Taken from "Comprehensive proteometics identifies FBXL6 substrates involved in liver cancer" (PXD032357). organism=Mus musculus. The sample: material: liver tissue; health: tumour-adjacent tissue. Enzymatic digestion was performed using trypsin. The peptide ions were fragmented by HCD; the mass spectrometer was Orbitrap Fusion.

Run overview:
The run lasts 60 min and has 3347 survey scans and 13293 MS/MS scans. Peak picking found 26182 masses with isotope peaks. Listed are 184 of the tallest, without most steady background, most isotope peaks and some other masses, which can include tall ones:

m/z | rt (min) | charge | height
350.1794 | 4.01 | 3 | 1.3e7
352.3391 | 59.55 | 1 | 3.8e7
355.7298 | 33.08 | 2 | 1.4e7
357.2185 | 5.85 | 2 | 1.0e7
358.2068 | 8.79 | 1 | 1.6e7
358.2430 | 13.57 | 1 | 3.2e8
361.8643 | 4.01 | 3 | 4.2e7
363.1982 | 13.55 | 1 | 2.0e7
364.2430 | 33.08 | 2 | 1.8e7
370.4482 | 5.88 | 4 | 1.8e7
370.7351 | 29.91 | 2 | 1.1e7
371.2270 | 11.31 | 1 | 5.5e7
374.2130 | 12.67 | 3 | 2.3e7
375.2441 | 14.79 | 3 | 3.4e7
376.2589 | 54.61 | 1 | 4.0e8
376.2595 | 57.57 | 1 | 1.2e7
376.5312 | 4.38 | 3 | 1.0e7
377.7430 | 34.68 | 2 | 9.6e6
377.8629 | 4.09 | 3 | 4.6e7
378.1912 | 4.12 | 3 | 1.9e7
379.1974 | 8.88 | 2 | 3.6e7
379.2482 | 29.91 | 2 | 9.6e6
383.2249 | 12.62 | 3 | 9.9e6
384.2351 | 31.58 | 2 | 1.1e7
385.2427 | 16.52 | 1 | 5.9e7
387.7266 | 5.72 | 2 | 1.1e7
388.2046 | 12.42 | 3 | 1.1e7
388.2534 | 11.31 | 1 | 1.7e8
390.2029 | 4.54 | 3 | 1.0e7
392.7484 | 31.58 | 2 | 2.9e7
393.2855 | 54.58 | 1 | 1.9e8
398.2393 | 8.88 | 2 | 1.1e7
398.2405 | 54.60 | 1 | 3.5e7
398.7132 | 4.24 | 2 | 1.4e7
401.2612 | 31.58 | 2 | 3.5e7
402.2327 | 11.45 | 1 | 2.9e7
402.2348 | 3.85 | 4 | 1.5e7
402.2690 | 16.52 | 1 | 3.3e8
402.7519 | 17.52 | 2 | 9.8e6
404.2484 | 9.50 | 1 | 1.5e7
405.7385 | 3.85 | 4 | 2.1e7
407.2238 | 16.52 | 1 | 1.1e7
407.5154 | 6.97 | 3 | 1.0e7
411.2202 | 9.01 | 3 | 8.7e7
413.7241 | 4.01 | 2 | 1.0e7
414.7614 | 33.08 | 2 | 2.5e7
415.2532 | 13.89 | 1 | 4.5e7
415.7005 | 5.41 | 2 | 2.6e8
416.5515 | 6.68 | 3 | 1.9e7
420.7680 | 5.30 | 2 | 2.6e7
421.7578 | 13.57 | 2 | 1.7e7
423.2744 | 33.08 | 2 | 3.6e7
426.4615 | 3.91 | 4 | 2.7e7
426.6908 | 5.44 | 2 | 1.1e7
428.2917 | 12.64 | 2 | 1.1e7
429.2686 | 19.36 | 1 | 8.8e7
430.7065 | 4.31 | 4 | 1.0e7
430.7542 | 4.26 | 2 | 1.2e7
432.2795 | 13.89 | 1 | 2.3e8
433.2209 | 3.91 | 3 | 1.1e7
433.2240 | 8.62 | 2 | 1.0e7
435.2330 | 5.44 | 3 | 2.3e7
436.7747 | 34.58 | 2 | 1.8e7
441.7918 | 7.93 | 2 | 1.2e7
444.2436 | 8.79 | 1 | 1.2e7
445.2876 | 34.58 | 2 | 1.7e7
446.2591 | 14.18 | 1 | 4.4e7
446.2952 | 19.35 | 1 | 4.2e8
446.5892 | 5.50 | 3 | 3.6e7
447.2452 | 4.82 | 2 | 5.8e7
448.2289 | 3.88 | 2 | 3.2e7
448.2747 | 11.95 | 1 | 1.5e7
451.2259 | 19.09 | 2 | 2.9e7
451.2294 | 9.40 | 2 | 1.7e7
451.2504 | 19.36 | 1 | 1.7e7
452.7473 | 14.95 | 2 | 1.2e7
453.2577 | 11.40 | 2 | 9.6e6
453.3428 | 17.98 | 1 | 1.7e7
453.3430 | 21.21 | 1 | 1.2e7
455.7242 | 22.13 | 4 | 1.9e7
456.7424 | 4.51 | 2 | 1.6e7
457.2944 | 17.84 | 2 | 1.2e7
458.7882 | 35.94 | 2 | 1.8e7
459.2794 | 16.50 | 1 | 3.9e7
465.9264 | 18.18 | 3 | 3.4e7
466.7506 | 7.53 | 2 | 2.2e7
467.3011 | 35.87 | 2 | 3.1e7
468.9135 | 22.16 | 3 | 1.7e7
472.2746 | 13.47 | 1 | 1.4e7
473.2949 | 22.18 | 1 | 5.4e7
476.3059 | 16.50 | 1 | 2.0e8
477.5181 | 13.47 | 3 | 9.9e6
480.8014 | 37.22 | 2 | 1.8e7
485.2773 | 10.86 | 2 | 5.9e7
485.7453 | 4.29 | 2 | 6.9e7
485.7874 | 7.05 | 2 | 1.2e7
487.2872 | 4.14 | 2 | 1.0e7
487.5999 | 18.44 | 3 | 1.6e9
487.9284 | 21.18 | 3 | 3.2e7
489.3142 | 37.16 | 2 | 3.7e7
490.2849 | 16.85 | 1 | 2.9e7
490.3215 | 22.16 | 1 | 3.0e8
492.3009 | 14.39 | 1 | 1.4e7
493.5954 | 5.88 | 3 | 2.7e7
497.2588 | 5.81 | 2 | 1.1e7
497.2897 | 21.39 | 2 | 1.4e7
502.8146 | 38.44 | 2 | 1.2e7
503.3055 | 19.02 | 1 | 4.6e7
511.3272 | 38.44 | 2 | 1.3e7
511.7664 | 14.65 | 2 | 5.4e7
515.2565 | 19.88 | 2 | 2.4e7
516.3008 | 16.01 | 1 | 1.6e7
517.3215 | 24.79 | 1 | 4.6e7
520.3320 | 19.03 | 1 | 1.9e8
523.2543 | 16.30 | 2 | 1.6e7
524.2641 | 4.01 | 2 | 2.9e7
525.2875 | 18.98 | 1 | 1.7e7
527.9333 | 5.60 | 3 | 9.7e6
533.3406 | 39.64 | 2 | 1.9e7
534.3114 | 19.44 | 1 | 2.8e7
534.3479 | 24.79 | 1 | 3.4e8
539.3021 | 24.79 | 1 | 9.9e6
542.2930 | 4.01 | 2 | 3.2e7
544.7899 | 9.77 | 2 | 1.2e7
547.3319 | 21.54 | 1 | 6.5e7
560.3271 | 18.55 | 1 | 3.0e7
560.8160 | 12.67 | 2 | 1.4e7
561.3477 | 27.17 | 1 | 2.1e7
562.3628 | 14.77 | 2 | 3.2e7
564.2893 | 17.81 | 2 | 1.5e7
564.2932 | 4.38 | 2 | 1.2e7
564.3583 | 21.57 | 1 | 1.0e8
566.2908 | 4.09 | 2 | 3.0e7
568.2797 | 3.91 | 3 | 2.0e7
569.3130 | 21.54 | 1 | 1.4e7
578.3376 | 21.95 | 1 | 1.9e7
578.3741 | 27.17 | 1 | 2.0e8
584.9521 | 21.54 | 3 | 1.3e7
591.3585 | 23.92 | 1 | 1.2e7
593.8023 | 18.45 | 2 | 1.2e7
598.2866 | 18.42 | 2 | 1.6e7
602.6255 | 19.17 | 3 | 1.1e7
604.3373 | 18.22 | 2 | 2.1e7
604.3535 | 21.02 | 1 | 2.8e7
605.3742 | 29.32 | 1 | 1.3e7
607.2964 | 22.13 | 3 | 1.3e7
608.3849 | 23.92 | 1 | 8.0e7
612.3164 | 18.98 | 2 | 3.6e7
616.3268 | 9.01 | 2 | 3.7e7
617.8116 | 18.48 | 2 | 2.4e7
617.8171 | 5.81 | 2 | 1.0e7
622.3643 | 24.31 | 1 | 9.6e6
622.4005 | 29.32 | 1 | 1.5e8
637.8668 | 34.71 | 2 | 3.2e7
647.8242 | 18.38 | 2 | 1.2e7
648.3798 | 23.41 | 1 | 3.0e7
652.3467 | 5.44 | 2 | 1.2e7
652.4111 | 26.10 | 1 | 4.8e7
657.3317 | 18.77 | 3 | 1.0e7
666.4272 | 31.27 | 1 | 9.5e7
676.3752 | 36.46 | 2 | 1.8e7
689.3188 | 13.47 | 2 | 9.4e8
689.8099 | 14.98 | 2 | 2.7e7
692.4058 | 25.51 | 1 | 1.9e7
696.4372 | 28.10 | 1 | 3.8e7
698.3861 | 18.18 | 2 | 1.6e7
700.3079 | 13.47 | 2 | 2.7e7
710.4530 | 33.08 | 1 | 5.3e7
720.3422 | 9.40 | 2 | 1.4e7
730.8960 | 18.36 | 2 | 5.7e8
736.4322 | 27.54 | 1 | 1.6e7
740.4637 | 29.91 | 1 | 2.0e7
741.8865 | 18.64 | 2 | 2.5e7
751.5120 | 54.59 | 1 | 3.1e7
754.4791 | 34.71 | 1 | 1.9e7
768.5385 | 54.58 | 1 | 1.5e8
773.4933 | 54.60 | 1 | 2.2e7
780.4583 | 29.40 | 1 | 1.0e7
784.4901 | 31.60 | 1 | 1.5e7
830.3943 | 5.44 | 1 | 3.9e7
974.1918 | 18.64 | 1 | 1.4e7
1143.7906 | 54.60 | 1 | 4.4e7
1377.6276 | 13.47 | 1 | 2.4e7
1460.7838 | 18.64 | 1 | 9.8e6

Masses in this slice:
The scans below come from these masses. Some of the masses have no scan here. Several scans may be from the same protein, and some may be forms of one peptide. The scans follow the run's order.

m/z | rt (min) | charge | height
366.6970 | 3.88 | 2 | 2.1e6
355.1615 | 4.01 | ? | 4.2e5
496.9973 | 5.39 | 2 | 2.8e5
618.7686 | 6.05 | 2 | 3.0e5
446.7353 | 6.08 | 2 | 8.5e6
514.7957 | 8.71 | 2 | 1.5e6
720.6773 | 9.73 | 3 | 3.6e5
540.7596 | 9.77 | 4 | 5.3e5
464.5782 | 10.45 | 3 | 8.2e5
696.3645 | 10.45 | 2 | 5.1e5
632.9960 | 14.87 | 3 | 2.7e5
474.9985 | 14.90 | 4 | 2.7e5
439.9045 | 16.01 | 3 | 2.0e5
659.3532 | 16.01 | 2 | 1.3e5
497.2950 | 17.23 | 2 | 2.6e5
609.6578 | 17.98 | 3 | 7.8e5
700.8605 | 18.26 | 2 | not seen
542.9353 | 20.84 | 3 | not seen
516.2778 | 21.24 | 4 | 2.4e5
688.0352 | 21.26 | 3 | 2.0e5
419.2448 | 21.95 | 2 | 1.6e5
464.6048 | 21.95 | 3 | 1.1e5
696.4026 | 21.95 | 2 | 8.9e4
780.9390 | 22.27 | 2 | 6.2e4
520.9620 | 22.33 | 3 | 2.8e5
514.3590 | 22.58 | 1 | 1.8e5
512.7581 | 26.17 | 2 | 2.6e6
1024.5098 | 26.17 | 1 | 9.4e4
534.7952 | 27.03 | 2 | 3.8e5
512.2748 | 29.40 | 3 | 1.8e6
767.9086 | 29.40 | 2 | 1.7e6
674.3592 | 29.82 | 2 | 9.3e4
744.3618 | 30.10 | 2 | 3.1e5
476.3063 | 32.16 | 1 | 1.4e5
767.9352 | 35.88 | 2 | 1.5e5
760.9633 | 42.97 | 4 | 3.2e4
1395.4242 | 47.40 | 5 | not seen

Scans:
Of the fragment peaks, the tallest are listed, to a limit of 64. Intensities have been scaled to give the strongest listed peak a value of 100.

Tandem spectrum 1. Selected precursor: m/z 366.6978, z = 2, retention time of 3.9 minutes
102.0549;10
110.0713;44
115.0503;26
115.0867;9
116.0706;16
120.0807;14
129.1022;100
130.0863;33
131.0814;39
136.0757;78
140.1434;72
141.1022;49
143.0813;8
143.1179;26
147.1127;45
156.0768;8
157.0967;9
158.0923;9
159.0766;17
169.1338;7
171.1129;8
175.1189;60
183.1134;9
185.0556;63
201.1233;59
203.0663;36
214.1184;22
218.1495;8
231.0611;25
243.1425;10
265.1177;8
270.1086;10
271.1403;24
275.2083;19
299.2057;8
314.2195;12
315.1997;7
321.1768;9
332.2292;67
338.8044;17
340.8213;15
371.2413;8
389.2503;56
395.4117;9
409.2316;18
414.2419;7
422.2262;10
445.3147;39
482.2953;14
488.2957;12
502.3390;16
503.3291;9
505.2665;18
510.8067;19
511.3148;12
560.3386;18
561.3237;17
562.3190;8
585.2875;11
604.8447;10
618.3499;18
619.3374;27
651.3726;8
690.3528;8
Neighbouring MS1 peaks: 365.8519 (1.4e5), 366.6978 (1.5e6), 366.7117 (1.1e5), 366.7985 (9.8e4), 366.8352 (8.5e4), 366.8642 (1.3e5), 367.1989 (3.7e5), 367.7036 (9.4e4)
Marked peaks: [(147.1127, "y1 +K"), (332.2292, "y3 +KG"), (389.2503, "y4 +G"), (502.3390, "y5 +I"), (231.0611, "b2 +DD"), (129.1022, "y1-18"), (130.0863, "y1-17"), (314.2195, "y3-18"), (315.1997, "y3-17"), (371.2413, "y4-18"), (203.0663, "a2")]
Putative peptide: DDIGKGK (0.85); or something unlisted (0.15)
Source protein: Selection and upkeep of intraepithelial T-cells protein 2 (Skint2, A7XUX6) (or a close relative)

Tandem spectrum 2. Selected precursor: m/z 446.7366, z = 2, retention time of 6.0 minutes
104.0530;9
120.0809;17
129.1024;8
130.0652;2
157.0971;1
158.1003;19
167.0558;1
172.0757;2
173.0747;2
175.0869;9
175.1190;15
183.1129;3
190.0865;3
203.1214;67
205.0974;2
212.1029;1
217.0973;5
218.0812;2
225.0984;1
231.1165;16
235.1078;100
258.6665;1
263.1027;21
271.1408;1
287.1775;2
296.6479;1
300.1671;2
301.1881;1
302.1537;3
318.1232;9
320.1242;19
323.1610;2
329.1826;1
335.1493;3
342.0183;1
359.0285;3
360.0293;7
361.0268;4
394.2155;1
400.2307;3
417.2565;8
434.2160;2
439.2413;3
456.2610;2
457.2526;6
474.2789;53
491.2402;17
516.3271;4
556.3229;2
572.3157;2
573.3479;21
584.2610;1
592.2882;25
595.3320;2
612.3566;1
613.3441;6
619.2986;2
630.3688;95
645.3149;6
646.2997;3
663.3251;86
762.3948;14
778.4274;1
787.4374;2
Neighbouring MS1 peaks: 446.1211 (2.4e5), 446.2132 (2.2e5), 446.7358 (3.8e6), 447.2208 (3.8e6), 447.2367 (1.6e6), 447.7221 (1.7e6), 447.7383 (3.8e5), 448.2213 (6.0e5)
Marked peaks: [(175.1190, "y1 +R"), (417.2565, "y2 +K[GG]"), (474.2789, "y3 +G"), (573.3479, "y4 +V"), (287.1775, "y4(2+)"), (630.3688, "y5 +G"), (263.1027, "b2 +DF"), (320.1242, "b3 +G"), (400.2307, "y2-17"), (457.2526, "y3-17"), (556.3229, "y4-17"), (613.3441, "y5-17"), (235.1078, "a2"), (129.1024, "GV-28 internal"), (157.0971, "GV internal"), (205.0974, "FG internal"), (300.1671, "GK[GG] internal"), (120.0809, "immonium F")]
Putative peptide: DFGVGK[GG]R (0.99)
Source protein: Cytochrome P450 2A4 (Cyp2a4, P15392) (or a close relative)

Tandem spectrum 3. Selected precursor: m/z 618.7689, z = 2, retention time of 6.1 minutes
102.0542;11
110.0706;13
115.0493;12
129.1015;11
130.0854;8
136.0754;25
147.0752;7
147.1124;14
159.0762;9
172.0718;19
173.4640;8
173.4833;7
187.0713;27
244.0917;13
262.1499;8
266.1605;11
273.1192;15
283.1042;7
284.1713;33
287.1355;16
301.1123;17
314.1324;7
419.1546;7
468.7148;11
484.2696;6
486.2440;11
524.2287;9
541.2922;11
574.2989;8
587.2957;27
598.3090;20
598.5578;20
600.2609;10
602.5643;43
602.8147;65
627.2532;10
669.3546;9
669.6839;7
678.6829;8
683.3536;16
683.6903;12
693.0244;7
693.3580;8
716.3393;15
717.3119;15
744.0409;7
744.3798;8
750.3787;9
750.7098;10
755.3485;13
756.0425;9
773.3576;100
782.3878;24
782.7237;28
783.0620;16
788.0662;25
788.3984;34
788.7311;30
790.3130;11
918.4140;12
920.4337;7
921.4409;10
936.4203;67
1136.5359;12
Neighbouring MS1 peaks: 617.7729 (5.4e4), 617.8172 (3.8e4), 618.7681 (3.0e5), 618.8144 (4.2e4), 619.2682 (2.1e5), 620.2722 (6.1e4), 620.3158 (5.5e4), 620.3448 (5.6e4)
Marked peaks: [(147.1124, "y1 +K"), (284.1713, "y2 +H"), (486.2440, "y3 +W[Oxidation]"), (587.2957, "y4 +T"), (716.3393, "y5 +E"), (773.3576, "y6 +G"), (936.4203, "y7 +Y"), (468.7148, "y7(2+)"), (115.0493, "b2 +GG"), (172.0718, "b3 +G"), (301.1123, "b4 +E"), (129.1015, "y1-18"), (130.0854, "y1-17"), (266.1605, "y2-18"), (755.3485, "y6-18"), (918.4140, "y7-18"), (524.2287, "y8-18(2+)"), (283.1042, "b4-18"), (273.1192, "a4"), (244.0917, "GGE internal"), (102.0542, "immonium E"), (110.0706, "immonium H"), (136.0754, "immonium Y")]
Putative peptide: GGGEYGETW[Oxidation]HK (0.75); or something unlisted (0.25)
Source protein: Prolyl endopeptidase (Prep, Q9QUR6), if the peptide is right

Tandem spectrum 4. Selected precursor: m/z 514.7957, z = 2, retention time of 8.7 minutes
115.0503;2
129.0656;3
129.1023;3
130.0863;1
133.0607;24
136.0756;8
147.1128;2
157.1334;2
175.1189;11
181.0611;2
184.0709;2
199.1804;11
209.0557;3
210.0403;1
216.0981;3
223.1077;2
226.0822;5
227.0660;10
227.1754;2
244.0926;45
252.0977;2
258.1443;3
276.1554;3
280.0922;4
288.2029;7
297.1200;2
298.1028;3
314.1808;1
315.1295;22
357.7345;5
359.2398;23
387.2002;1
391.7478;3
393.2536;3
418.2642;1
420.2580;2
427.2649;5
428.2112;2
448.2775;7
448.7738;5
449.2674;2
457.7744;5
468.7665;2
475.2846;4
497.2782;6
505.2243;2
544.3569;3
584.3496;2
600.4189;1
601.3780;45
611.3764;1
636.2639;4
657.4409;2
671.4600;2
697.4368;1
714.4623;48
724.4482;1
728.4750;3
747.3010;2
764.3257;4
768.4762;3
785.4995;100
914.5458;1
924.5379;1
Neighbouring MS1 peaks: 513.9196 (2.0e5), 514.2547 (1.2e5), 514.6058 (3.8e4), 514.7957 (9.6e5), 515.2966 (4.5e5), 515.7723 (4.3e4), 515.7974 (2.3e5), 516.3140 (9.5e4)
Marked peaks: [(175.1189, "y1 +R"), (288.2029, "y2 +L"), (359.2398, "y3 +A"), (601.3780, "y4 +K[GG]"), (714.4623, "y5 +L"), (357.7345, "y5(2+)"), (785.4995, "y6 +A"), (393.2536, "y6(2+)"), (244.0926, "b2 +DQ"), (315.1295, "b3 +A"), (428.2112, "b4 +L"), (584.3496, "y4-17"), (697.4368, "y5-17"), (768.4762, "y6-17"), (448.7738, "y7-17(2+)"), (226.0822, "b2-18"), (227.0660, "b2-17"), (297.1200, "b3-18"), (298.1028, "b3-17"), (216.0981, "a2"), (314.1808, "K[GG]A internal"), (427.2649, "ALK[GG] internal")]
Putative peptide: DQALK[GG]ALR (0.99)
Source protein: Ubiquitin carboxyl-terminal hydrolase 5 (Usp5, P56399)

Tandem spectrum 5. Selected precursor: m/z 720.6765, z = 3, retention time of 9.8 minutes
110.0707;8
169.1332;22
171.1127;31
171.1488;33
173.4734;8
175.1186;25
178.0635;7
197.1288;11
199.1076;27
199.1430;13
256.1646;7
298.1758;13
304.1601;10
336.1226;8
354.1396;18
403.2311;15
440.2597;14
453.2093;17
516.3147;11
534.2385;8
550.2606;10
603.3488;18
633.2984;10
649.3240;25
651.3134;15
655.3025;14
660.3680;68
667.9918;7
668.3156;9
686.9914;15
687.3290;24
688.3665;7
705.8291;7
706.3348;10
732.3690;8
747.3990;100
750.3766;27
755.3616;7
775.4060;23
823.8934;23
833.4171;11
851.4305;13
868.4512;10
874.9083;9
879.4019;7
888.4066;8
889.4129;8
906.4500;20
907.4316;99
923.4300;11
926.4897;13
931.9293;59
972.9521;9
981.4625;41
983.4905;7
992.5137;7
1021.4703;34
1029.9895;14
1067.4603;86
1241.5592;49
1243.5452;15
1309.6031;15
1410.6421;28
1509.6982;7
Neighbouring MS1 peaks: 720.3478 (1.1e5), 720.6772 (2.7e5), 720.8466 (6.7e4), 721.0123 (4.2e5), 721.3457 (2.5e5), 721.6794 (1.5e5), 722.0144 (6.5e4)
Marked peaks: [(175.1186, "y1 +R"), (304.1601, "y2 +E"), (403.2311, "y3 +V"), (516.3147, "y4 +L"), (603.3488, "y5 +S"), (660.3680, "y6 +G"), (747.3990, "y7 +S"), (907.4316, "y8 +C[Carbamidomethyl]"), (1067.4603, "y9 +C[Carbamidomethyl]"), (534.2385, "y9(2+)"), (1309.6031, "y10 +K[GG]"), (655.3025, "y10(2+)"), (1410.6421, "y11 +T"), (705.8291, "y11(2+)"), (1509.6982, "y12 +V"), (755.3616, "y12(2+)"), (823.8934, "y13(2+) +H"), (888.4066, "y14(2+) +E"), (931.9293, "y15(2+) +S"), (981.4625, "y16(2+) +V"), (1029.9895, "y17(2+) +P"), (686.9914, "y17(3+)"), (199.1076, "b2 +TP"), (298.1758, "b3 +V"), (651.3134, "b6 +SEH"), (750.3766, "b7 +V"), (851.4305, "b8 +T"), (879.4019, "b15(2+)"), (889.4129, "y8-18"), (972.9521, "y16-17(2+)"), (1021.4703, "y17-17(2+)"), (633.2984, "b6-18"), (732.3690, "b7-18"), (833.4171, "b8-18"), (171.1127, "a2"), (169.1332, "PV-28 internal"), (197.1288, "PV internal"), (354.1396, "SEH internal"), (453.2093, "VSEH internal"), (550.2606, "PVSEH internal"), (110.0707, "immonium H"), (687.3290, "y17(3+) M+1"), (706.3348, "y11(2+) M+1")]
Putative peptide: TPVSEHVTK[GG]C[Carbamidomethyl]C[Carbamidomethyl]SGSLVER (0.99)
Source protein: Albumin (Alb, P07724)

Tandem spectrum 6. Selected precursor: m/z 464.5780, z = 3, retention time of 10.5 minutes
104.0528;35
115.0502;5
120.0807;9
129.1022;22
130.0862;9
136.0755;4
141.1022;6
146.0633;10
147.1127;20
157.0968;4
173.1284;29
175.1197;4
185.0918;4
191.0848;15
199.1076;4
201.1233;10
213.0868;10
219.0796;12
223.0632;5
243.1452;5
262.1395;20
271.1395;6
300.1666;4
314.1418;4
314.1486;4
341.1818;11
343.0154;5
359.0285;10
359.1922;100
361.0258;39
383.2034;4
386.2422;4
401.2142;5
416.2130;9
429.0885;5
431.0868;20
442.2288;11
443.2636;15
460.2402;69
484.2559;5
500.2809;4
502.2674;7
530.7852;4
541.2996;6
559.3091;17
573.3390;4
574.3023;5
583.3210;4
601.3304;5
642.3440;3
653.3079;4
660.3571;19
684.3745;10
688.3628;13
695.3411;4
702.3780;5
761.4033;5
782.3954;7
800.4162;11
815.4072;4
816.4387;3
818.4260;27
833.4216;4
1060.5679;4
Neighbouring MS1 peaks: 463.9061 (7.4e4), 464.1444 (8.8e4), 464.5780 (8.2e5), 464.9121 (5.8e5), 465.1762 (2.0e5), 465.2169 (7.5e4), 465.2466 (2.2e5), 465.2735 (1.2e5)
Marked peaks: [(147.1127, "y1 +K"), (262.1395, "y2 +D"), (359.1922, "y3 +P"), (460.2402, "y4 +T"), (559.3091, "y5 +V"), (660.3571, "y6 +T"), (761.4033, "y7 +T"), (818.4260, "y8 +G"), (1060.5679, "y9 +K[GG]"), (530.7852, "y9(2+)"), (219.0796, "b2 +MS"), (574.3023, "b4 +LK[GG]"), (833.4216, "b7 +GTT"), (129.1022, "y1-18"), (130.0862, "y1-17"), (341.1818, "y3-18"), (442.2288, "y4-18"), (541.2996, "y5-18"), (642.3440, "y6-18"), (800.4162, "y8-18"), (815.4072, "b7-18"), (191.0848, "a2"), (173.1284, "SL-28 internal"), (185.0918, "PD-28 internal"), (199.1076, "TP internal"), (201.1233, "SL internal"), (213.0868, "PD internal"), (300.1666, "K[GG]G internal"), (383.2034, "K[GG]GT-18 internal"), (401.2142, "K[GG]GT internal"), (443.2636, "SLK[GG] internal"), (500.2809, "SLK[GG]G internal"), (104.0528, "immonium M")]
Putative peptide: MSLK[GG]GTTVTPDK (0.99)
Source protein: Proteasomal ubiquitin receptor ADRM1 (Adrm1, Q9JKV1)

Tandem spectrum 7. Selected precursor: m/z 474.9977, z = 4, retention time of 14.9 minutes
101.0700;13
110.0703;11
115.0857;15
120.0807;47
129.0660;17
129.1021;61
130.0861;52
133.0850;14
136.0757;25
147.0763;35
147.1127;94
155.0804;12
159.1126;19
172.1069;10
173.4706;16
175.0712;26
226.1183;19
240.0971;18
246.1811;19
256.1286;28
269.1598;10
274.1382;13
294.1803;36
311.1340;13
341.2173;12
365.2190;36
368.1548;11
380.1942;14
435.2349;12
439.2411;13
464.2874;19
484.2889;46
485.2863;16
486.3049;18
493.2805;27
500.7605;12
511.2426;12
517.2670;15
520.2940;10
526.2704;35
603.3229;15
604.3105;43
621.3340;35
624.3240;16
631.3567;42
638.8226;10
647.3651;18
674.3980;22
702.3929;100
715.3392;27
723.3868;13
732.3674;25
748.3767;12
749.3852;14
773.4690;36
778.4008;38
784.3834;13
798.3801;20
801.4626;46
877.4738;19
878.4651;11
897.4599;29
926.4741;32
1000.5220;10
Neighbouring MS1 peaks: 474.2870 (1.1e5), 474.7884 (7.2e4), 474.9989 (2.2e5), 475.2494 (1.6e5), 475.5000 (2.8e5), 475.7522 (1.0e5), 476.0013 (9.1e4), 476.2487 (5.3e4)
Marked peaks: [(147.1127, "y1 +K"), (294.1803, "y2 +F"), (365.2190, "y3 +A"), (493.2805, "y4 +Q"), (621.3340, "y5 +Q"), (749.3852, "y6 +Q"), (1000.5220, "y9 +PGP"), (500.7605, "y9(2+)"), (175.0712, "b2 +SS"), (274.1382, "b3 +V"), (784.3834, "b6 +MK[GG]H"), (897.4599, "b7 +L"), (526.2704, "b9(2+) +PG"), (638.8226, "b11(2+) +PQ"), (129.1021, "y1-18"), (130.0861, "y1-17"), (604.3105, "y5-17"), (732.3674, "y6-17"), (256.1286, "b3-18"), (517.2670, "b9-18(2+)"), (147.0763, "a2"), (155.0804, "PG internal"), (226.1183, "PQ internal"), (380.1942, "PGPQ internal"), (511.2426, "MK[GG]H internal"), (624.3240, "MK[GG]HL internal"), (101.0700, "immonium Q"), (110.0703, "immonium H"), (120.0807, "immonium F")]
Putative peptide: SSVMK[GG]HLPGPQQQAFK (0.99)
Source protein: Cytochrome P450 2A4 (Cyp2a4, P15392) (or a close relative)

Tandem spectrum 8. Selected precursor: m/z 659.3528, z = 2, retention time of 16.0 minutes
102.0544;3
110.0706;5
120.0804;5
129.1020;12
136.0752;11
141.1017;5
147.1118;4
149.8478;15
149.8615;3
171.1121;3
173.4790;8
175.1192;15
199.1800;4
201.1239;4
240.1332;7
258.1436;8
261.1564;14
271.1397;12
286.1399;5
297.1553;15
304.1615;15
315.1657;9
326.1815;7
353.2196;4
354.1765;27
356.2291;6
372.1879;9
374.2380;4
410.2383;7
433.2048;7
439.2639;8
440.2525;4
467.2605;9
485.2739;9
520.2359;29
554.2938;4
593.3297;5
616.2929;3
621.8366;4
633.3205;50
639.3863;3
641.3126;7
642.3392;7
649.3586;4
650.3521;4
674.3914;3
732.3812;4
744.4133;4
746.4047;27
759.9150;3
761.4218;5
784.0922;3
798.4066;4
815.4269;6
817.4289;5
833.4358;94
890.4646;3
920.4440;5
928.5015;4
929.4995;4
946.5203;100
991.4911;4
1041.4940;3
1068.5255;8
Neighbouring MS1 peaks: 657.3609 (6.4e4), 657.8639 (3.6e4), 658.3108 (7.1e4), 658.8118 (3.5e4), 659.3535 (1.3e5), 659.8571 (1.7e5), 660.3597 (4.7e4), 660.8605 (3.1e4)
Marked peaks: [(175.1192, "y1 +R"), (304.1615, "y2 +E"), (433.2048, "y3 +E"), (520.2359, "y4 +S"), (633.3205, "y5 +L"), (746.4047, "y6 +I"), (833.4358, "y7 +S"), (946.5203, "y8 +L"), (372.1879, "b2 +EK[GG]"), (485.2739, "b3 +L"), (616.2929, "y5-17"), (815.4269, "y7-18"), (928.5015, "y8-18"), (929.4995, "y8-17"), (354.1765, "b2-18"), (467.2605, "b3-18"), (554.2938, "b4-18"), (102.0544, "a1"), (650.3521, "parent-18(2+)"), (201.1239, "LS internal"), (356.2291, "K[GG]L internal")]
Putative peptide: EK[GG]LSILSEER (0.99)
Source protein: Spectrin alpha chain, non-erythrocytic 1 (Sptan1, P16546)

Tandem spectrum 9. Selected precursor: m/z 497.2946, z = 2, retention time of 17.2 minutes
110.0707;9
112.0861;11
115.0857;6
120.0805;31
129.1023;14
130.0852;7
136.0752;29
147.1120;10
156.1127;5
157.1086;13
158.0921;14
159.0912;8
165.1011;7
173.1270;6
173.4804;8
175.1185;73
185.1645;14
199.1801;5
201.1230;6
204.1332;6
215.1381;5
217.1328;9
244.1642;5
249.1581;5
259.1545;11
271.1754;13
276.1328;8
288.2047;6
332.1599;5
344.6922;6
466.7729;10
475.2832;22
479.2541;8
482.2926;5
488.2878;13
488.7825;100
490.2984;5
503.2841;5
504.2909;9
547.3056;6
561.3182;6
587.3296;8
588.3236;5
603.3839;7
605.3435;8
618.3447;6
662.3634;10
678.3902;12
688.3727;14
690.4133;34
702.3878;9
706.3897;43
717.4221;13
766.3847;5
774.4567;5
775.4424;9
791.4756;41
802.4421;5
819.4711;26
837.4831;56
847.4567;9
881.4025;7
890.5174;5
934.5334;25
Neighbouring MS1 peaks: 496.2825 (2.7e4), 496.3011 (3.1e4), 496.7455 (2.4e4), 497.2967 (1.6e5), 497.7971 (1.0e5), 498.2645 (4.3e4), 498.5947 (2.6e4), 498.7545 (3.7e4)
Marked peaks: [(175.1185, "y1 +R"), (288.2047, "y2 +L"), (490.2984, "y4 +TT"), (603.3839, "y5 +I"), (690.4133, "y6 +S"), (837.4831, "y7 +F"), (504.2909, "b4"), (605.3435, "b5 +T"), (706.3897, "b6 +T"), (819.4711, "b7 +L"), (157.1086, "y1-18"), (158.0921, "y1-17"), (271.1754, "y2-17"), (587.3296, "b5-18"), (688.3727, "b6-18"), (344.6922, "b6-18(2+)"), (802.4421, "b7-17"), (678.3902, "a6"), (791.4756, "a7"), (488.2878, "parent-18(2+)"), (488.7825, "parent-17(2+)"), (173.1270, "SI-28 internal"), (201.1230, "SI internal"), (215.1381, "IT internal"), (112.0861, "immonium R-17"), (120.0805, "immonium F")]
Putative peptide: RFSITTLR (0.50); or RFSLTTLR (0.50)
Leucine and isoleucine cannot be told apart here.
Source protein: Cytochrome P450 2A4 (Cyp2a4, P15392) (or a close relative)

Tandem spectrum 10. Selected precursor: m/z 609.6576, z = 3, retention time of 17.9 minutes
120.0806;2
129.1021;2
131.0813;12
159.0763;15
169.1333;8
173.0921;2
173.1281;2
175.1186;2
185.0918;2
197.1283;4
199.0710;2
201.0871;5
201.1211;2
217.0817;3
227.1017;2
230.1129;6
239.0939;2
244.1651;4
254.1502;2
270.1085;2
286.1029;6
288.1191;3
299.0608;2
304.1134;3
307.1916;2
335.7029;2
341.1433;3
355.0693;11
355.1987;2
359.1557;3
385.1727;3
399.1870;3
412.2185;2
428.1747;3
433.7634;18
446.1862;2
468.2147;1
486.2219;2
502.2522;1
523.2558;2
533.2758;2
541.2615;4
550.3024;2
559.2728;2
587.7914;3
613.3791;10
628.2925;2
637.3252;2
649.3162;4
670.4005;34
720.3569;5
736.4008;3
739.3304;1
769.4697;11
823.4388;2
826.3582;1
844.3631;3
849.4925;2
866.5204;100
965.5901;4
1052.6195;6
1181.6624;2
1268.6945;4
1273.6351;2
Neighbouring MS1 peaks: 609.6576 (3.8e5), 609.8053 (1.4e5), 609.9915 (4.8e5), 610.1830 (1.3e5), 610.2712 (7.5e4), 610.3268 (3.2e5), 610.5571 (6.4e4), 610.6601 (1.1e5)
Marked peaks: [(175.1186, "y1 +R"), (613.3791, "y4 +PK[GG]V"), (307.1916, "y4(2+)"), (670.4005, "y5 +G"), (335.7029, "y5(2+)"), (769.4697, "y6 +V"), (866.5204, "y7 +P"), (433.7634, "y7(2+)"), (965.5901, "y8 +V"), (1052.6195, "y9 +S"), (1181.6624, "y10 +E"), (1268.6945, "y11 +S"), (159.0763, "b2 +SA"), (230.1129, "b3 +A"), (359.1557, "b4 +E"), (446.1862, "b5 +S"), (559.2728, "b6 +I"), (849.4925, "y7-17"), (341.1433, "b4-18"), (428.1747, "b5-18"), (541.2615, "b6-18"), (628.2925, "b7-18"), (844.3631, "b9-18"), (131.0813, "a2"), (169.1333, "VP-28 internal"), (173.0921, "AE-28 internal"), (173.1281, "SI-28 internal"), (197.1283, "VP internal"), (199.0710, "ES-18 internal"), (201.0871, "AE internal"), (201.1211, "SI internal"), (217.0817, "ES internal"), (254.1502, "PVG internal"), (270.1085, "AES-18 internal"), (286.1029, "SES-18 internal"), (288.1191, "AES internal"), (304.1134, "SES internal")]
Putative peptide: SAAESISESVPVGPK[GG]VR (0.99)
Source protein: Ubiquitin carboxyl-terminal hydrolase 5 (Usp5, P56399)

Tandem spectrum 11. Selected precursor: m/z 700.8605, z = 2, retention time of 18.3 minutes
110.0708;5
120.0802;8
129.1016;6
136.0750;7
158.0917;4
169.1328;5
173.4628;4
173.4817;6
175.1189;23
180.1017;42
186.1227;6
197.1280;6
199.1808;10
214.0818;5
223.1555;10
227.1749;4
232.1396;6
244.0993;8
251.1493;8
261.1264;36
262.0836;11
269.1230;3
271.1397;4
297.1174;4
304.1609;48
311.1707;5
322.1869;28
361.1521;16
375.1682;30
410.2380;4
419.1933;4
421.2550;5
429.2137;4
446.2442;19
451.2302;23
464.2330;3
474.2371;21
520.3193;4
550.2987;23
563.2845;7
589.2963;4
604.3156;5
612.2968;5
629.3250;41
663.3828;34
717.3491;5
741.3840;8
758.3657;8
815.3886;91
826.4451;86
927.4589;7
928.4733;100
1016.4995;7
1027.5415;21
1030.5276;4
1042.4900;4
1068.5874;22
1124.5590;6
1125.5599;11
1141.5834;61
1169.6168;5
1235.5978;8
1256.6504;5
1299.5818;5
Marked peaks: [(175.1189, "y1 +R"), (322.1869, "y2 +F"), (451.2302, "y3 +E"), (550.2987, "y4 +V"), (663.3828, "y5 +L"), (826.4451, "y6 +Y"), (1068.5874, "y7 +K[GG]"), (158.0917, "y1-17"), (214.0818, "b3-18"), (120.0802, "immonium F"), (136.0750, "immonium Y")]
Putative peptide: GSSTK[GG]YLVEFR (0.99)
Source protein: Proteasomal ubiquitin receptor ADRM1 (Adrm1, Q9JKV1)

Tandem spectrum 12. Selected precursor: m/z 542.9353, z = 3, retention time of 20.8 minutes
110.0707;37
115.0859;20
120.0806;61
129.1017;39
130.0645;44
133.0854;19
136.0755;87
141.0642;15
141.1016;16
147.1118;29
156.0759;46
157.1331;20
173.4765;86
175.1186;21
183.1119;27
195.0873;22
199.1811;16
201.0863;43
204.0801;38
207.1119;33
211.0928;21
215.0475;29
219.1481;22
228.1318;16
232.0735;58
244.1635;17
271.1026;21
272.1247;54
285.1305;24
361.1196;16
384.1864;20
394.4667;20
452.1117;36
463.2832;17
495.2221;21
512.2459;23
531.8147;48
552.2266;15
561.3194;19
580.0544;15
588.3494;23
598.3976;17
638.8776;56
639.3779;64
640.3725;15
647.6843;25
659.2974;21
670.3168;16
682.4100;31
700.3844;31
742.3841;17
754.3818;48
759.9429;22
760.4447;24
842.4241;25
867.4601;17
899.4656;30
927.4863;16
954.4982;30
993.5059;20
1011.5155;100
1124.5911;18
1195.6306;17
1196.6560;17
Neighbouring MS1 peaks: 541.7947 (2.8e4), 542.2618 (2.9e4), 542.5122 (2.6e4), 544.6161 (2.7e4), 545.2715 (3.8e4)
Marked peaks: [(156.0759, "y1 +H"), (271.1026, "y2 +D"), (384.1864, "y3 +L"), (512.2459, "y4 +Q"), (754.3818, "y5 +K[GG]"), (867.4601, "y6 +L"), (954.4982, "y7 +S"), (1011.5155, "y8 +G"), (1124.5911, "y9 +L"), (1195.6306, "y10 +A"), (232.0735, "b2 +AC[Carbamidomethyl]"), (495.2221, "y4-17"), (993.5059, "y8-18"), (204.0801, "a2"), (272.1247, "AEA internal"), (110.0707, "immonium H")]
Putative peptide: AC[Carbamidomethyl]AEALGSLK[GG]QLDH (0.99)
Source protein: Protein ZNRD2 (Znrd2, P56873)

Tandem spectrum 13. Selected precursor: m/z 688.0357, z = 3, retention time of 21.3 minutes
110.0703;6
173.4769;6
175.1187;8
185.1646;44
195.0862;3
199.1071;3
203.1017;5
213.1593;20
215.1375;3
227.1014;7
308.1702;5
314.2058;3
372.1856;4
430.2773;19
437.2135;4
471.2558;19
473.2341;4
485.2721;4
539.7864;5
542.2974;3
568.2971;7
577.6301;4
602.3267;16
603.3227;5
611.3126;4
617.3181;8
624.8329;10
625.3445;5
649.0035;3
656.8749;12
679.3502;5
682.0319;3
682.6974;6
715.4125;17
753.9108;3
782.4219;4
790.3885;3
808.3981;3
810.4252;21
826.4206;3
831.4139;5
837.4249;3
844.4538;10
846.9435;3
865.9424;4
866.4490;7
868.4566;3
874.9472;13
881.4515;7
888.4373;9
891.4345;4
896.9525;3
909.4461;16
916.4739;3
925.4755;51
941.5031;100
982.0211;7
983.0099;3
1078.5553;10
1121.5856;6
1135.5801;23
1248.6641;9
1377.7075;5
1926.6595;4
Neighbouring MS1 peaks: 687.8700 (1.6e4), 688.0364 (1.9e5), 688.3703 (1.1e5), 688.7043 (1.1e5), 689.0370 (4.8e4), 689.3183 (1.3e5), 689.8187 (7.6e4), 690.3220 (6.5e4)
Marked peaks: [(175.1187, "y1 +R"), (430.2773, "y4 +AIA"), (602.3267, "y6 +GD"), (715.4125, "y7 +I"), (844.4538, "y8 +E"), (941.5031, "y9 +P"), (471.2558, "y9(2+)"), (1078.5553, "y10 +H"), (539.7864, "y10(2+)"), (1135.5801, "y11 +G"), (568.2971, "y11(2+)"), (1248.6641, "y12 +L"), (624.8329, "y12(2+)"), (1377.7075, "y13 +E"), (810.4252, "y14(2+) +K[GG]"), (874.9472, "y15(2+) +E"), (925.4755, "y16(2+) +T"), (617.3181, "y16(3+)"), (982.0211, "y17(2+) +L"), (213.1593, "b2 +VL"), (314.2058, "b3 +T"), (1121.5856, "b9"), (865.9424, "y15-18(2+)"), (866.4490, "y15-17(2+)"), (916.4739, "y16-18(2+)"), (808.3981, "b14-17(2+)"), (185.1646, "a2"), (682.0319, "parent-18(3+)"), (195.0862, "GH internal"), (199.1071, "PE-28 internal"), (215.1375, "LT internal"), (227.1014, "PE internal"), (308.1702, "LGH internal"), (372.1856, "EK[GG] internal"), (437.2135, "ELGH internal"), (473.2341, "TEK[GG] internal"), (485.2721, "K[GG]EL internal"), (110.0703, "immonium H")]
Putative peptide: VLTEK[GG]ELGHPEIGDAIAR (0.99)
Source protein: Farnesyl pyrophosphate synthase (Fdps, Q920E5)

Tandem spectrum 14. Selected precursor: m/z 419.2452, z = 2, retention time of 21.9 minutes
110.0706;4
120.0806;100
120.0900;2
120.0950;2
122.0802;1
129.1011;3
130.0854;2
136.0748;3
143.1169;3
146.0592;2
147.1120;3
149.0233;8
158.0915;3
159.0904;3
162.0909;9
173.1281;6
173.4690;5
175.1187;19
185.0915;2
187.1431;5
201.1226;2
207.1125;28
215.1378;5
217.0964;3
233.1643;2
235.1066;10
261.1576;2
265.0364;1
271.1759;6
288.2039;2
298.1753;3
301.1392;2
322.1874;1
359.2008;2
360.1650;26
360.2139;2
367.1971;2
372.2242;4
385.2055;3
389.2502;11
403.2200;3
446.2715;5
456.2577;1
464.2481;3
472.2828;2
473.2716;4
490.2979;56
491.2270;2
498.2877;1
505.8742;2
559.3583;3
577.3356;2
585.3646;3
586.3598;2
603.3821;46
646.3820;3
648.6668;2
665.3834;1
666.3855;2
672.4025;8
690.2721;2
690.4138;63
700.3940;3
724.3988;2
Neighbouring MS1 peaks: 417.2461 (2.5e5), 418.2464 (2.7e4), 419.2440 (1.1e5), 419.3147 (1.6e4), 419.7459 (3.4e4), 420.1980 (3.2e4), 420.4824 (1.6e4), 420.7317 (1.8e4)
Marked peaks: [(175.1187, "y1 +R"), (288.2039, "y2 +L"), (389.2502, "y3 +T"), (490.2979, "y4 +T"), (603.3821, "y5 +I"), (690.4138, "y6 +S"), (235.1066, "b2 +FS"), (158.0915, "y1-17"), (271.1759, "y2-17"), (372.2242, "y3-17"), (472.2828, "y4-18"), (473.2716, "y4-17"), (586.3598, "y5-17"), (672.4025, "y6-18"), (217.0964, "b2-18"), (207.1125, "a2"), (173.1281, "SI-28 internal"), (187.1431, "IT-28 internal"), (201.1226, "SI internal"), (215.1378, "IT internal"), (403.2200, "SITT internal"), (120.0806, "immonium F")]
Putative peptide: FSITTLR (0.50); or FSLTTLR (0.50)
Leucine and isoleucine cannot be told apart here.
Source protein: Cytochrome P450 2A4 (Cyp2a4, P15392) (or a close relative)

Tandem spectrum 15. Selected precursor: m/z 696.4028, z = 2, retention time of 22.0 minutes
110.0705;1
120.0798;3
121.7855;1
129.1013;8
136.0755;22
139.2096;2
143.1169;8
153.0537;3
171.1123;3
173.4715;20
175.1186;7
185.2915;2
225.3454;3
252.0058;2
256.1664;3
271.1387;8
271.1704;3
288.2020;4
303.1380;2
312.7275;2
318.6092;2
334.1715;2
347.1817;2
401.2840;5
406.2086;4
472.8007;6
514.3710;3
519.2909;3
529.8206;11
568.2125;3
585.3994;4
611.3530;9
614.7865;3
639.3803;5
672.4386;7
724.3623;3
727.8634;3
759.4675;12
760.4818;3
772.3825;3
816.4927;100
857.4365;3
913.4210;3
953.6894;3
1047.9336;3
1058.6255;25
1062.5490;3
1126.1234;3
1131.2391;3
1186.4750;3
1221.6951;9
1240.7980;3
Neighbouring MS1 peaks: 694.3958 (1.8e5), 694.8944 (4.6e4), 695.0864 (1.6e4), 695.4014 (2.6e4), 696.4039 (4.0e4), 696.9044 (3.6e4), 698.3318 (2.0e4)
Marked peaks: [(175.1186, "y1 +R"), (288.2020, "y2 +L"), (401.2840, "y3 +L"), (514.3710, "y4 +L"), (585.3994, "y5 +A"), (672.4386, "y6 +S"), (759.4675, "y7 +S"), (816.4927, "y8 +G"), (1058.6255, "y9 +K[GG]"), (529.8206, "y9(2+)"), (1221.6951, "y10 +Y"), (611.3530, "y10(2+)"), (171.1123, "b2 +GL"), (334.1715, "b3 +Y"), (143.1169, "a2"), (406.2086, "YK[GG] internal"), (519.2909, "LYK[GG] internal"), (136.0755, "immonium Y")]
Putative peptide: GLYK[GG]GSSALLLR (0.99)
Source protein: Solute carrier family 25 member 47 (Slc25a47, Q6IS41)

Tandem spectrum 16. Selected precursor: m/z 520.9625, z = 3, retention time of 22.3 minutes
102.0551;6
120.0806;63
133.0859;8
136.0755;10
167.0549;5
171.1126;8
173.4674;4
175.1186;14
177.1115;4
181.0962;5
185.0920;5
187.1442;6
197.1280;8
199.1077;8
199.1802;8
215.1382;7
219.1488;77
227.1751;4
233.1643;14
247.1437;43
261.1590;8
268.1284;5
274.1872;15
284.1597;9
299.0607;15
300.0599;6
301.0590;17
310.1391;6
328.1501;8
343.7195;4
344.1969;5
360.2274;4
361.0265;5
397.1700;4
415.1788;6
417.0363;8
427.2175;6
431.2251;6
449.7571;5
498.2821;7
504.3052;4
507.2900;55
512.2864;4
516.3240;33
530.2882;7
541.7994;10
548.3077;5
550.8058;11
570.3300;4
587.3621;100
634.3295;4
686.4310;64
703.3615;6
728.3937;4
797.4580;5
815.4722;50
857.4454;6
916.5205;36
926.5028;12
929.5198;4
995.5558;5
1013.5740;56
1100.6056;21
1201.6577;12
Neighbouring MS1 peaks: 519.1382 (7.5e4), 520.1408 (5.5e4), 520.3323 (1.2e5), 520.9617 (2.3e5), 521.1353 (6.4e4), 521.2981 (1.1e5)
Marked peaks: [(175.1186, "y1 +R"), (274.1872, "y2 +V"), (516.3240, "y3 +K[GG]"), (587.3621, "y4 +A"), (686.4310, "y5 +V"), (343.7195, "y5(2+)"), (815.4722, "y6 +E"), (916.5205, "y7 +T"), (1013.5740, "y8 +P"), (507.2900, "y8(2+)"), (1100.6056, "y9 +S"), (550.8058, "y9(2+)"), (1201.6577, "y10 +T"), (247.1437, "b2 +VF"), (360.2274, "b3 +L"), (548.3077, "b5 +TS"), (570.3300, "y4-17"), (797.4580, "y6-18"), (449.7571, "y7-18(2+)"), (995.5558, "y8-18"), (498.2821, "y8-18(2+)"), (541.7994, "y9-18(2+)"), (728.3937, "b7-18"), (857.4454, "b8-18"), (219.1488, "a2"), (171.1126, "VA internal"), (181.0962, "PT-18 internal"), (185.0920, "SP internal"), (187.1442, "LT-28 internal"), (197.1280, "LT-18 internal"), (199.1077, "PT internal"), (215.1382, "LT internal"), (233.1643, "FL-28 internal"), (261.1590, "FL internal"), (310.1391, "PTE-18 internal"), (328.1501, "PTE internal"), (415.1788, "SPTE internal"), (427.2175, "PTEV internal"), (102.0551, "immonium E"), (120.0806, "immonium F")]
Putative peptide: VFLTSPTEVAK[GG]VR (0.99)
Source protein: Solute carrier family 25 member 47 (Slc25a47, Q6IS41)

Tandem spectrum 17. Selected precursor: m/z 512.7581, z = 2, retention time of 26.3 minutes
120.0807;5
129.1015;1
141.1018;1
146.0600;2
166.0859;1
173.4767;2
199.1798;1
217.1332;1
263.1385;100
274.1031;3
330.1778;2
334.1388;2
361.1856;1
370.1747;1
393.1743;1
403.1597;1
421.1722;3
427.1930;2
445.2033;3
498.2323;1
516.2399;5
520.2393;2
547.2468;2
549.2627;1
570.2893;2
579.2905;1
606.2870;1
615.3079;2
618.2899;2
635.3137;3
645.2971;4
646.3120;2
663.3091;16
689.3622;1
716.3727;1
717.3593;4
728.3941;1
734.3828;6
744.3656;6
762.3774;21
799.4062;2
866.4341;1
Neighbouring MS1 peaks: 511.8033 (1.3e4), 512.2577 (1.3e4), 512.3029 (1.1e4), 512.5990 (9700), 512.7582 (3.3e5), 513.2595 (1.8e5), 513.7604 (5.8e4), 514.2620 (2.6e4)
Marked peaks: [(166.0859, "y1 +F"), (263.1385, "y2 +P"), (330.1778, "b2 +K[GG]S"), (445.2033, "b3 +D"), (516.2399, "b4 +A"), (663.3091, "b5 +F"), (762.3774, "b6 +V"), (427.1930, "b3-18"), (498.2323, "b4-18"), (645.2971, "b5-18"), (744.3656, "b6-18"), (635.3137, "a5"), (734.3828, "a6"), (274.1031, "SDA internal"), (334.1388, "DAF internal"), (421.1722, "SDAF internal"), (120.0807, "immonium F")]
Putative peptide: K[GG]SDAFVPF (0.99)
Source protein: Cytochrome P450 2A4 (Cyp2a4, P15392)

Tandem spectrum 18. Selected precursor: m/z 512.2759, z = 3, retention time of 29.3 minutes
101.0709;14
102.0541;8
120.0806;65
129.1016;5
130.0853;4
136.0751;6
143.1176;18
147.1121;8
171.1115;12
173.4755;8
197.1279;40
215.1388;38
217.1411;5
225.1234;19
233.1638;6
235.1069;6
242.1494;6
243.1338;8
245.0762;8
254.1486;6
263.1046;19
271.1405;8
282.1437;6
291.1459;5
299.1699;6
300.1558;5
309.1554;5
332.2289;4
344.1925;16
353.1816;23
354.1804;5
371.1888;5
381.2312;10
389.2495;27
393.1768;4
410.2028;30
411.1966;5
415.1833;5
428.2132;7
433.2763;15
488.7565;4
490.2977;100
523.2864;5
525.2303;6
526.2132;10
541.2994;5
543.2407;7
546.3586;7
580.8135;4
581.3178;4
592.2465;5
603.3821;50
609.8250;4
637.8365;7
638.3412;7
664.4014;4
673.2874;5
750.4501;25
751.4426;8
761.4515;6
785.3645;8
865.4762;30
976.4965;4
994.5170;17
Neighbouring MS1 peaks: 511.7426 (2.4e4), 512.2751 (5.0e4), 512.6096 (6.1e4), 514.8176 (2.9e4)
Marked peaks: [(147.1121, "y1 +K"), (389.2495, "y2 +K[GG]"), (490.2977, "y3 +T"), (603.3821, "y4 +I"), (750.4501, "y5 +F"), (865.4762, "y6 +D"), (994.5170, "y7 +E"), (243.1338, "b2 +EL"), (371.1888, "b3 +Q"), (428.2132, "b4 +G"), (541.2994, "b5 +L"), (785.3645, "b7 +ED"), (129.1016, "y1-18"), (130.0853, "y1-17"), (488.7565, "y7-18(2+)"), (637.8365, "y10-18(2+)"), (225.1234, "b2-18"), (353.1816, "b3-18"), (410.2028, "b4-18"), (523.2864, "b5-18"), (102.0541, "a1"), (215.1388, "a2"), (143.1176, "GL-28 internal"), (171.1115, "GL internal"), (235.1069, "DF-28 internal"), (242.1494, "LQ internal"), (245.0762, "ED internal"), (263.1046, "DF internal"), (282.1437, "GLE-18 internal"), (299.1699, "LQG internal"), (300.1558, "GLE internal"), (344.1925, "TK[GG] internal"), (415.1833, "GLED internal"), (101.0709, "immonium Q"), (120.0806, "immonium F"), (638.3412, "y10-18(2+) M+1")]
Putative peptide: ELQGLEDFITK[GG]K (0.99)
Source protein: Cytochrome P450 2A4 (Cyp2a4, P15392) (or a close relative)

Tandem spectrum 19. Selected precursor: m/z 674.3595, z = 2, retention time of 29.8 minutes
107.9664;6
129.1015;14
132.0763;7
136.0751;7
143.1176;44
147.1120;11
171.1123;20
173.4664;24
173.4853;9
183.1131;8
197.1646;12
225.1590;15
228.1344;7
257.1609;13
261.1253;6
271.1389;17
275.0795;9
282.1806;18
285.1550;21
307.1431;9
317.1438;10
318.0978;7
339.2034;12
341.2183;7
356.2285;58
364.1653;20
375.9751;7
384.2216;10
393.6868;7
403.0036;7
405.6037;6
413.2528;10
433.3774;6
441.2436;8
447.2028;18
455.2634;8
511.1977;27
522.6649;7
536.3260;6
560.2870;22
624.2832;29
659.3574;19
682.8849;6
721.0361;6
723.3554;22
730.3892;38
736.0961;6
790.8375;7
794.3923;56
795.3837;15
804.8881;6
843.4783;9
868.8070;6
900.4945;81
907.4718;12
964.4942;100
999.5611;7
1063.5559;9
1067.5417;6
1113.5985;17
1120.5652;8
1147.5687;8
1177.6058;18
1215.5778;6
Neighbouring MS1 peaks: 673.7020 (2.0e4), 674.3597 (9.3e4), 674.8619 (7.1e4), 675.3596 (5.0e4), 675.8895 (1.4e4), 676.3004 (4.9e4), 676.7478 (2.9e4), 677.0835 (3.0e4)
Marked peaks: [(147.1120, "y1 +K"), (307.1431, "y2 +C[Carbamidomethyl]"), (364.1653, "y3 +G"), (511.1977, "y4 +M[Oxidation]"), (624.2832, "y5 +I"), (723.3554, "y6 +V"), (794.3923, "y7 +A"), (907.4718, "y8 +L"), (964.4942, "y9 +G"), (1063.5559, "y10 +V"), (1120.5652, "y11 +G"), (1177.6058, "y12 +G"), (171.1123, "b2 +GL"), (228.1344, "b3 +G"), (285.1550, "b4 +G"), (384.2216, "b5 +V"), (441.2436, "b6 +G"), (129.1015, "y1-18"), (447.2028, "y4-64"), (560.2870, "y5-64"), (659.3574, "y6-64"), (730.3892, "y7-64"), (843.4783, "y8-64"), (900.4945, "y9-64"), (999.5611, "y10-64"), (1113.5985, "y12-64"), (536.3260, "b7-18"), (143.1176, "a2"), (257.1609, "a4"), (356.2285, "a5"), (413.2528, "a6"), (261.1253, "IM[Oxidation] internal"), (271.1389, "GGVG internal"), (341.2183, "VGLA internal")]
Putative peptide: GLGGVGLAVIM[Oxidation]GC[Carbamidomethyl]K (0.99)
Source protein: Alcohol dehydrogenase class-3 (Adh5, P28474)

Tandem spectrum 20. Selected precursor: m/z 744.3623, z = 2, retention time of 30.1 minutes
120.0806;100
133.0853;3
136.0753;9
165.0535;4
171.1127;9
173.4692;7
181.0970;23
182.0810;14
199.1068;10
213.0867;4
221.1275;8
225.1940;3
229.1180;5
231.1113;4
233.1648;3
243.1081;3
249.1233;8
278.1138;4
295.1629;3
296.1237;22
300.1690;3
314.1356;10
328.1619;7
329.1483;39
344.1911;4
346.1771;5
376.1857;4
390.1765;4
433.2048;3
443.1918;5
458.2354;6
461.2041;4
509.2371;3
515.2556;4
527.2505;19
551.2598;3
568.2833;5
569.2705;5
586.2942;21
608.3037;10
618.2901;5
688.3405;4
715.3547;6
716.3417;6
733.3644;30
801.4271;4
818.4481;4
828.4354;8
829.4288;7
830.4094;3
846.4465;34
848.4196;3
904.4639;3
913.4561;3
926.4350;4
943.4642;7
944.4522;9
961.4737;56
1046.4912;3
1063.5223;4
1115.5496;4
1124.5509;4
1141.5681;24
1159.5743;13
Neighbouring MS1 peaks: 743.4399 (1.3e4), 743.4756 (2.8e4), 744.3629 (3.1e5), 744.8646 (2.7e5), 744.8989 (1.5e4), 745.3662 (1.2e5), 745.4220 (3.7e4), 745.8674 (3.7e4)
Marked peaks: [(182.0810, "y1 +Y"), (329.1483, "y2 +F"), (527.2505, "y4 +PT"), (344.1911, "b2 +K[GG]T"), (458.2354, "b3 +N"), (515.2556, "b4 +G"), (586.2942, "b5 +A"), (733.3644, "b6 +F"), (846.4465, "b7 +I"), (961.4737, "b8 +D"), (1159.5743, "b10 +PT"), (509.2371, "y4-18"), (568.2833, "b5-18"), (569.2705, "b5-17"), (715.3547, "b6-18"), (716.3417, "b6-17"), (828.4354, "b7-18"), (943.4642, "b8-18"), (944.4522, "b8-17"), (1141.5681, "b10-18"), (818.4481, "a7"), (171.1127, "PT-28 internal"), (181.0970, "PT-18 internal"), (199.1068, "PT internal"), (213.0867, "DP internal"), (221.1275, "TF-28 internal"), (229.1180, "ID internal"), (231.1113, "TF-18 internal"), (243.1081, "NGA internal"), (249.1233, "TF internal"), (296.1237, "DPT-18 internal"), (314.1356, "DPT internal"), (346.1771, "PTF internal"), (376.1857, "FID internal"), (390.1765, "NGAF internal"), (461.2041, "DPTF internal"), (120.0806, "immonium F"), (136.0753, "immonium Y")]
Putative peptide: K[GG]TNGAFIDPTFY (0.99)
Source protein: Cytochrome P450 2A4 (Cyp2a4, P15392) (or a close relative)

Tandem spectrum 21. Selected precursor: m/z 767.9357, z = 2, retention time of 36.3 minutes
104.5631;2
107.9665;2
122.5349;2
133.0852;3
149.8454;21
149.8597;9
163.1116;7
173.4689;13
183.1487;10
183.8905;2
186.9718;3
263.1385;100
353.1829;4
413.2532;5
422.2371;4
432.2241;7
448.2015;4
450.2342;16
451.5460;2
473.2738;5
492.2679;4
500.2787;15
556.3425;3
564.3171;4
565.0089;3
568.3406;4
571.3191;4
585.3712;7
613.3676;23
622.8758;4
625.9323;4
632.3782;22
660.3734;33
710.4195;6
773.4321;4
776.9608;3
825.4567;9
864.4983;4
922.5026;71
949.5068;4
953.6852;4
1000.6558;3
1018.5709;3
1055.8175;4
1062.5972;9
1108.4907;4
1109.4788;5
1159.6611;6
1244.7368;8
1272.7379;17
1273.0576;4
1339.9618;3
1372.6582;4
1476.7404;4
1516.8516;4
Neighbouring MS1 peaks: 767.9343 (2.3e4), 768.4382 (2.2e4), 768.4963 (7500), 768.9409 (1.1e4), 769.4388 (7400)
Marked peaks: [(263.1385, "y2 +PF"), (473.2738, "y4 +PL"), (825.4567, "y8"), (922.5026, "y9 +P"), (500.2787, "b4"), (613.3676, "b5 +L"), (710.4195, "b6 +P"), (864.4983, "b8 +PG"), (1062.5972, "b10 +PT"), (1159.6611, "b11 +P"), (1272.7379, "b12 +L"), (571.3191, "b11-18(2+)"), (585.3712, "a5"), (1244.7368, "a12"), (353.1829, "PGPT internal"), (413.2532, "GK[GG]L internal"), (450.2342, "PPGPT internal")]
Putative peptide: LSGK[GG]LPPGPTPLPF (0.99)
Source protein: Cytochrome P450 2A4 (Cyp2a4, P15392) (or a close relative)

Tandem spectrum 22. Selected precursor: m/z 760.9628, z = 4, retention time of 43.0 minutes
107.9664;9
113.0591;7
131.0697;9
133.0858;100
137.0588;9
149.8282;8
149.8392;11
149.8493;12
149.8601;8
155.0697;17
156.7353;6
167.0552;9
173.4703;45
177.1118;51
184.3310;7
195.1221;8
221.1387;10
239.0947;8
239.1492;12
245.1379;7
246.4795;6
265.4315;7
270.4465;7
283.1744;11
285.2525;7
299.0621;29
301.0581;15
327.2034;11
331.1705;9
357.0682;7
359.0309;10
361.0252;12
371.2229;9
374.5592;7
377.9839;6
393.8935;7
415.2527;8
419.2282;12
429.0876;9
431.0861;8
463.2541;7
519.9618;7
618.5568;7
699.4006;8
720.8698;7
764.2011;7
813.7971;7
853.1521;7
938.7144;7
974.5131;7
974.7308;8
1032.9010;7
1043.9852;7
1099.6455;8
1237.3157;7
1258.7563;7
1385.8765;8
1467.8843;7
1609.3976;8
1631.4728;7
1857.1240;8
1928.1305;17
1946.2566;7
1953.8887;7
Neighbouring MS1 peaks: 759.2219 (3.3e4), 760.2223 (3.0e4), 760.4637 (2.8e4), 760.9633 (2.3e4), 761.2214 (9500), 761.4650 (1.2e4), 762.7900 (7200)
Marked peaks: none made
Putative peptide: none found

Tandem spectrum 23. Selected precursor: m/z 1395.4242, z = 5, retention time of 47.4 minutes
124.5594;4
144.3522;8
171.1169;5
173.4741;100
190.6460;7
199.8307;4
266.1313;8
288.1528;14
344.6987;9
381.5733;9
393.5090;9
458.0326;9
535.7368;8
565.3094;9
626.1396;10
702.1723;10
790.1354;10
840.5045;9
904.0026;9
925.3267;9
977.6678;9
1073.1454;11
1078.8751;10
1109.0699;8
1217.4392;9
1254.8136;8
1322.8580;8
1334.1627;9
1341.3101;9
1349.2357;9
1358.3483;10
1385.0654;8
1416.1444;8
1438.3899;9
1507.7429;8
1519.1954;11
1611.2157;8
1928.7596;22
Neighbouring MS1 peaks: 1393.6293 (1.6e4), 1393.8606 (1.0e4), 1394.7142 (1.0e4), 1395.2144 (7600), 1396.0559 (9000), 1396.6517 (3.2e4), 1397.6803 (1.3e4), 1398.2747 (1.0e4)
Marked peaks: none made
Putative peptide: unknown

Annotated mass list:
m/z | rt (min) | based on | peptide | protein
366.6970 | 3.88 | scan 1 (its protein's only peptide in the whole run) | DDIGKGK | Skint2 (or a close relative) (rests on one peptide)
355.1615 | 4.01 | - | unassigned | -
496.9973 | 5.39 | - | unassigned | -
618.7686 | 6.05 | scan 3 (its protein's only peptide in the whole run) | GGGEYGETW[Oxidation]HK (uncertain) | Prep, if the peptide is right (rests on one peptide)
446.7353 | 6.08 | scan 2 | DFGVGK[GG]R | Cyp2a4 (or a close relative)
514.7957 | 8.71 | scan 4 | DQALK[GG]ALR | Usp5
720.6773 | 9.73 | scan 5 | TPVSEHVTK[GG]C[Carbamidomethyl]C[Carbamidomethyl]SGSLVER | Alb
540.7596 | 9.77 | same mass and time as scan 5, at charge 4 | TPVSEHVTK[GG]C[Carbamidomethyl]C[Carbamidomethyl]SGSLVER | Alb
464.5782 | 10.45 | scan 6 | MSLK[GG]GTTVTPDK | Adrm1
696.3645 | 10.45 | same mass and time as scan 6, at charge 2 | MSLK[GG]GTTVTPDK | Adrm1
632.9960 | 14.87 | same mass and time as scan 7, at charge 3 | SSVMK[GG]HLPGPQQQAFK | Cyp2a4 (or a close relative)
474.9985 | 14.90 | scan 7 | SSVMK[GG]HLPGPQQQAFK | Cyp2a4 (or a close relative)
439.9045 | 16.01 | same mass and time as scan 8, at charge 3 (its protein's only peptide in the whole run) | EK[GG]LSILSEER | Sptan1 (rests on one peptide)
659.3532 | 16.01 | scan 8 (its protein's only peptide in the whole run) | EK[GG]LSILSEER | Sptan1 (rests on one peptide)
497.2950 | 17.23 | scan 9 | RFSITTLR (I or L uncertain) | Cyp2a4 (or a close relative)
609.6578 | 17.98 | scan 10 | SAAESISESVPVGPK[GG]VR | Usp5
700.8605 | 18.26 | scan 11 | GSSTK[GG]YLVEFR | Adrm1
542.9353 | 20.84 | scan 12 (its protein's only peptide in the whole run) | AC[Carbamidomethyl]AEALGSLK[GG]QLDH | Znrd2 (rests on one peptide)
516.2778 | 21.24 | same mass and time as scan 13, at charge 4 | VLTEK[GG]ELGHPEIGDAIAR | Fdps
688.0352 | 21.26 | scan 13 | VLTEK[GG]ELGHPEIGDAIAR | Fdps
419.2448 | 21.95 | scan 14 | FSITTLR (I or L uncertain) | Cyp2a4 (or a close relative)
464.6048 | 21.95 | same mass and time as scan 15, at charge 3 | GLYK[GG]GSSALLLR | Slc25a47
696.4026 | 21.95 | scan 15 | GLYK[GG]GSSALLLR | Slc25a47
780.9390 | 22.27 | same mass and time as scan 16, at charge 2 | VFLTSPTEVAK[GG]VR | Slc25a47
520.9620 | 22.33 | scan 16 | VFLTSPTEVAK[GG]VR | Slc25a47
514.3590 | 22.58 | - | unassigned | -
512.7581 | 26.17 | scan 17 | K[GG]SDAFVPF | Cyp2a4
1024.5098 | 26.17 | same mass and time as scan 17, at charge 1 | K[GG]SDAFVPF | Cyp2a4
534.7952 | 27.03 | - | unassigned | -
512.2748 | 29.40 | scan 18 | ELQGLEDFITK[GG]K | Cyp2a4 (or a close relative)
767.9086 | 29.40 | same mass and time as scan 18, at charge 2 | ELQGLEDFITK[GG]K | Cyp2a4 (or a close relative)
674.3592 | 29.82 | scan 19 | GLGGVGLAVIM[Oxidation]GC[Carbamidomethyl]K | Adh5
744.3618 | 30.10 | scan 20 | K[GG]TNGAFIDPTFY | Cyp2a4 (or a close relative)
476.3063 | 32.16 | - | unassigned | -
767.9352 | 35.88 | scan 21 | LSGK[GG]LPPGPTPLPF | Cyp2a4 (or a close relative)
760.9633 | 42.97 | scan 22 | unassigned | -
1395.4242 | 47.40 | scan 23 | unassigned | -

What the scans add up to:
- Scans 2, 7, 9, 14, 17, 18, 20 and 21: 8 peptides of Cytochrome P450 2A4 (Cyp2a4, P15392). These scans cover residues 29-42, 129-143, 162-173, 224-251 and 425-432 of its 494 residues. 7 of the peptides could also come from a close relative.
- Scans 4 and 10: 2 peptides of Ubiquitin carboxyl-terminal hydrolase 5 (Usp5, P56399). These scans cover residues 739-746 and 779-795 of its 858 residues.
- Scans 6 and 11: 2 peptides of Proteasomal ubiquitin receptor ADRM1 (Adrm1, Q9JKV1). These scans cover residues 17-27 and 31-42 of its 407 residues.
- Scans 15 and 16: 2 peptides of Solute carrier family 25 member 47 (Slc25a47, Q6IS41). These scans cover residues 110-122 and 179-190 of its 310 residues.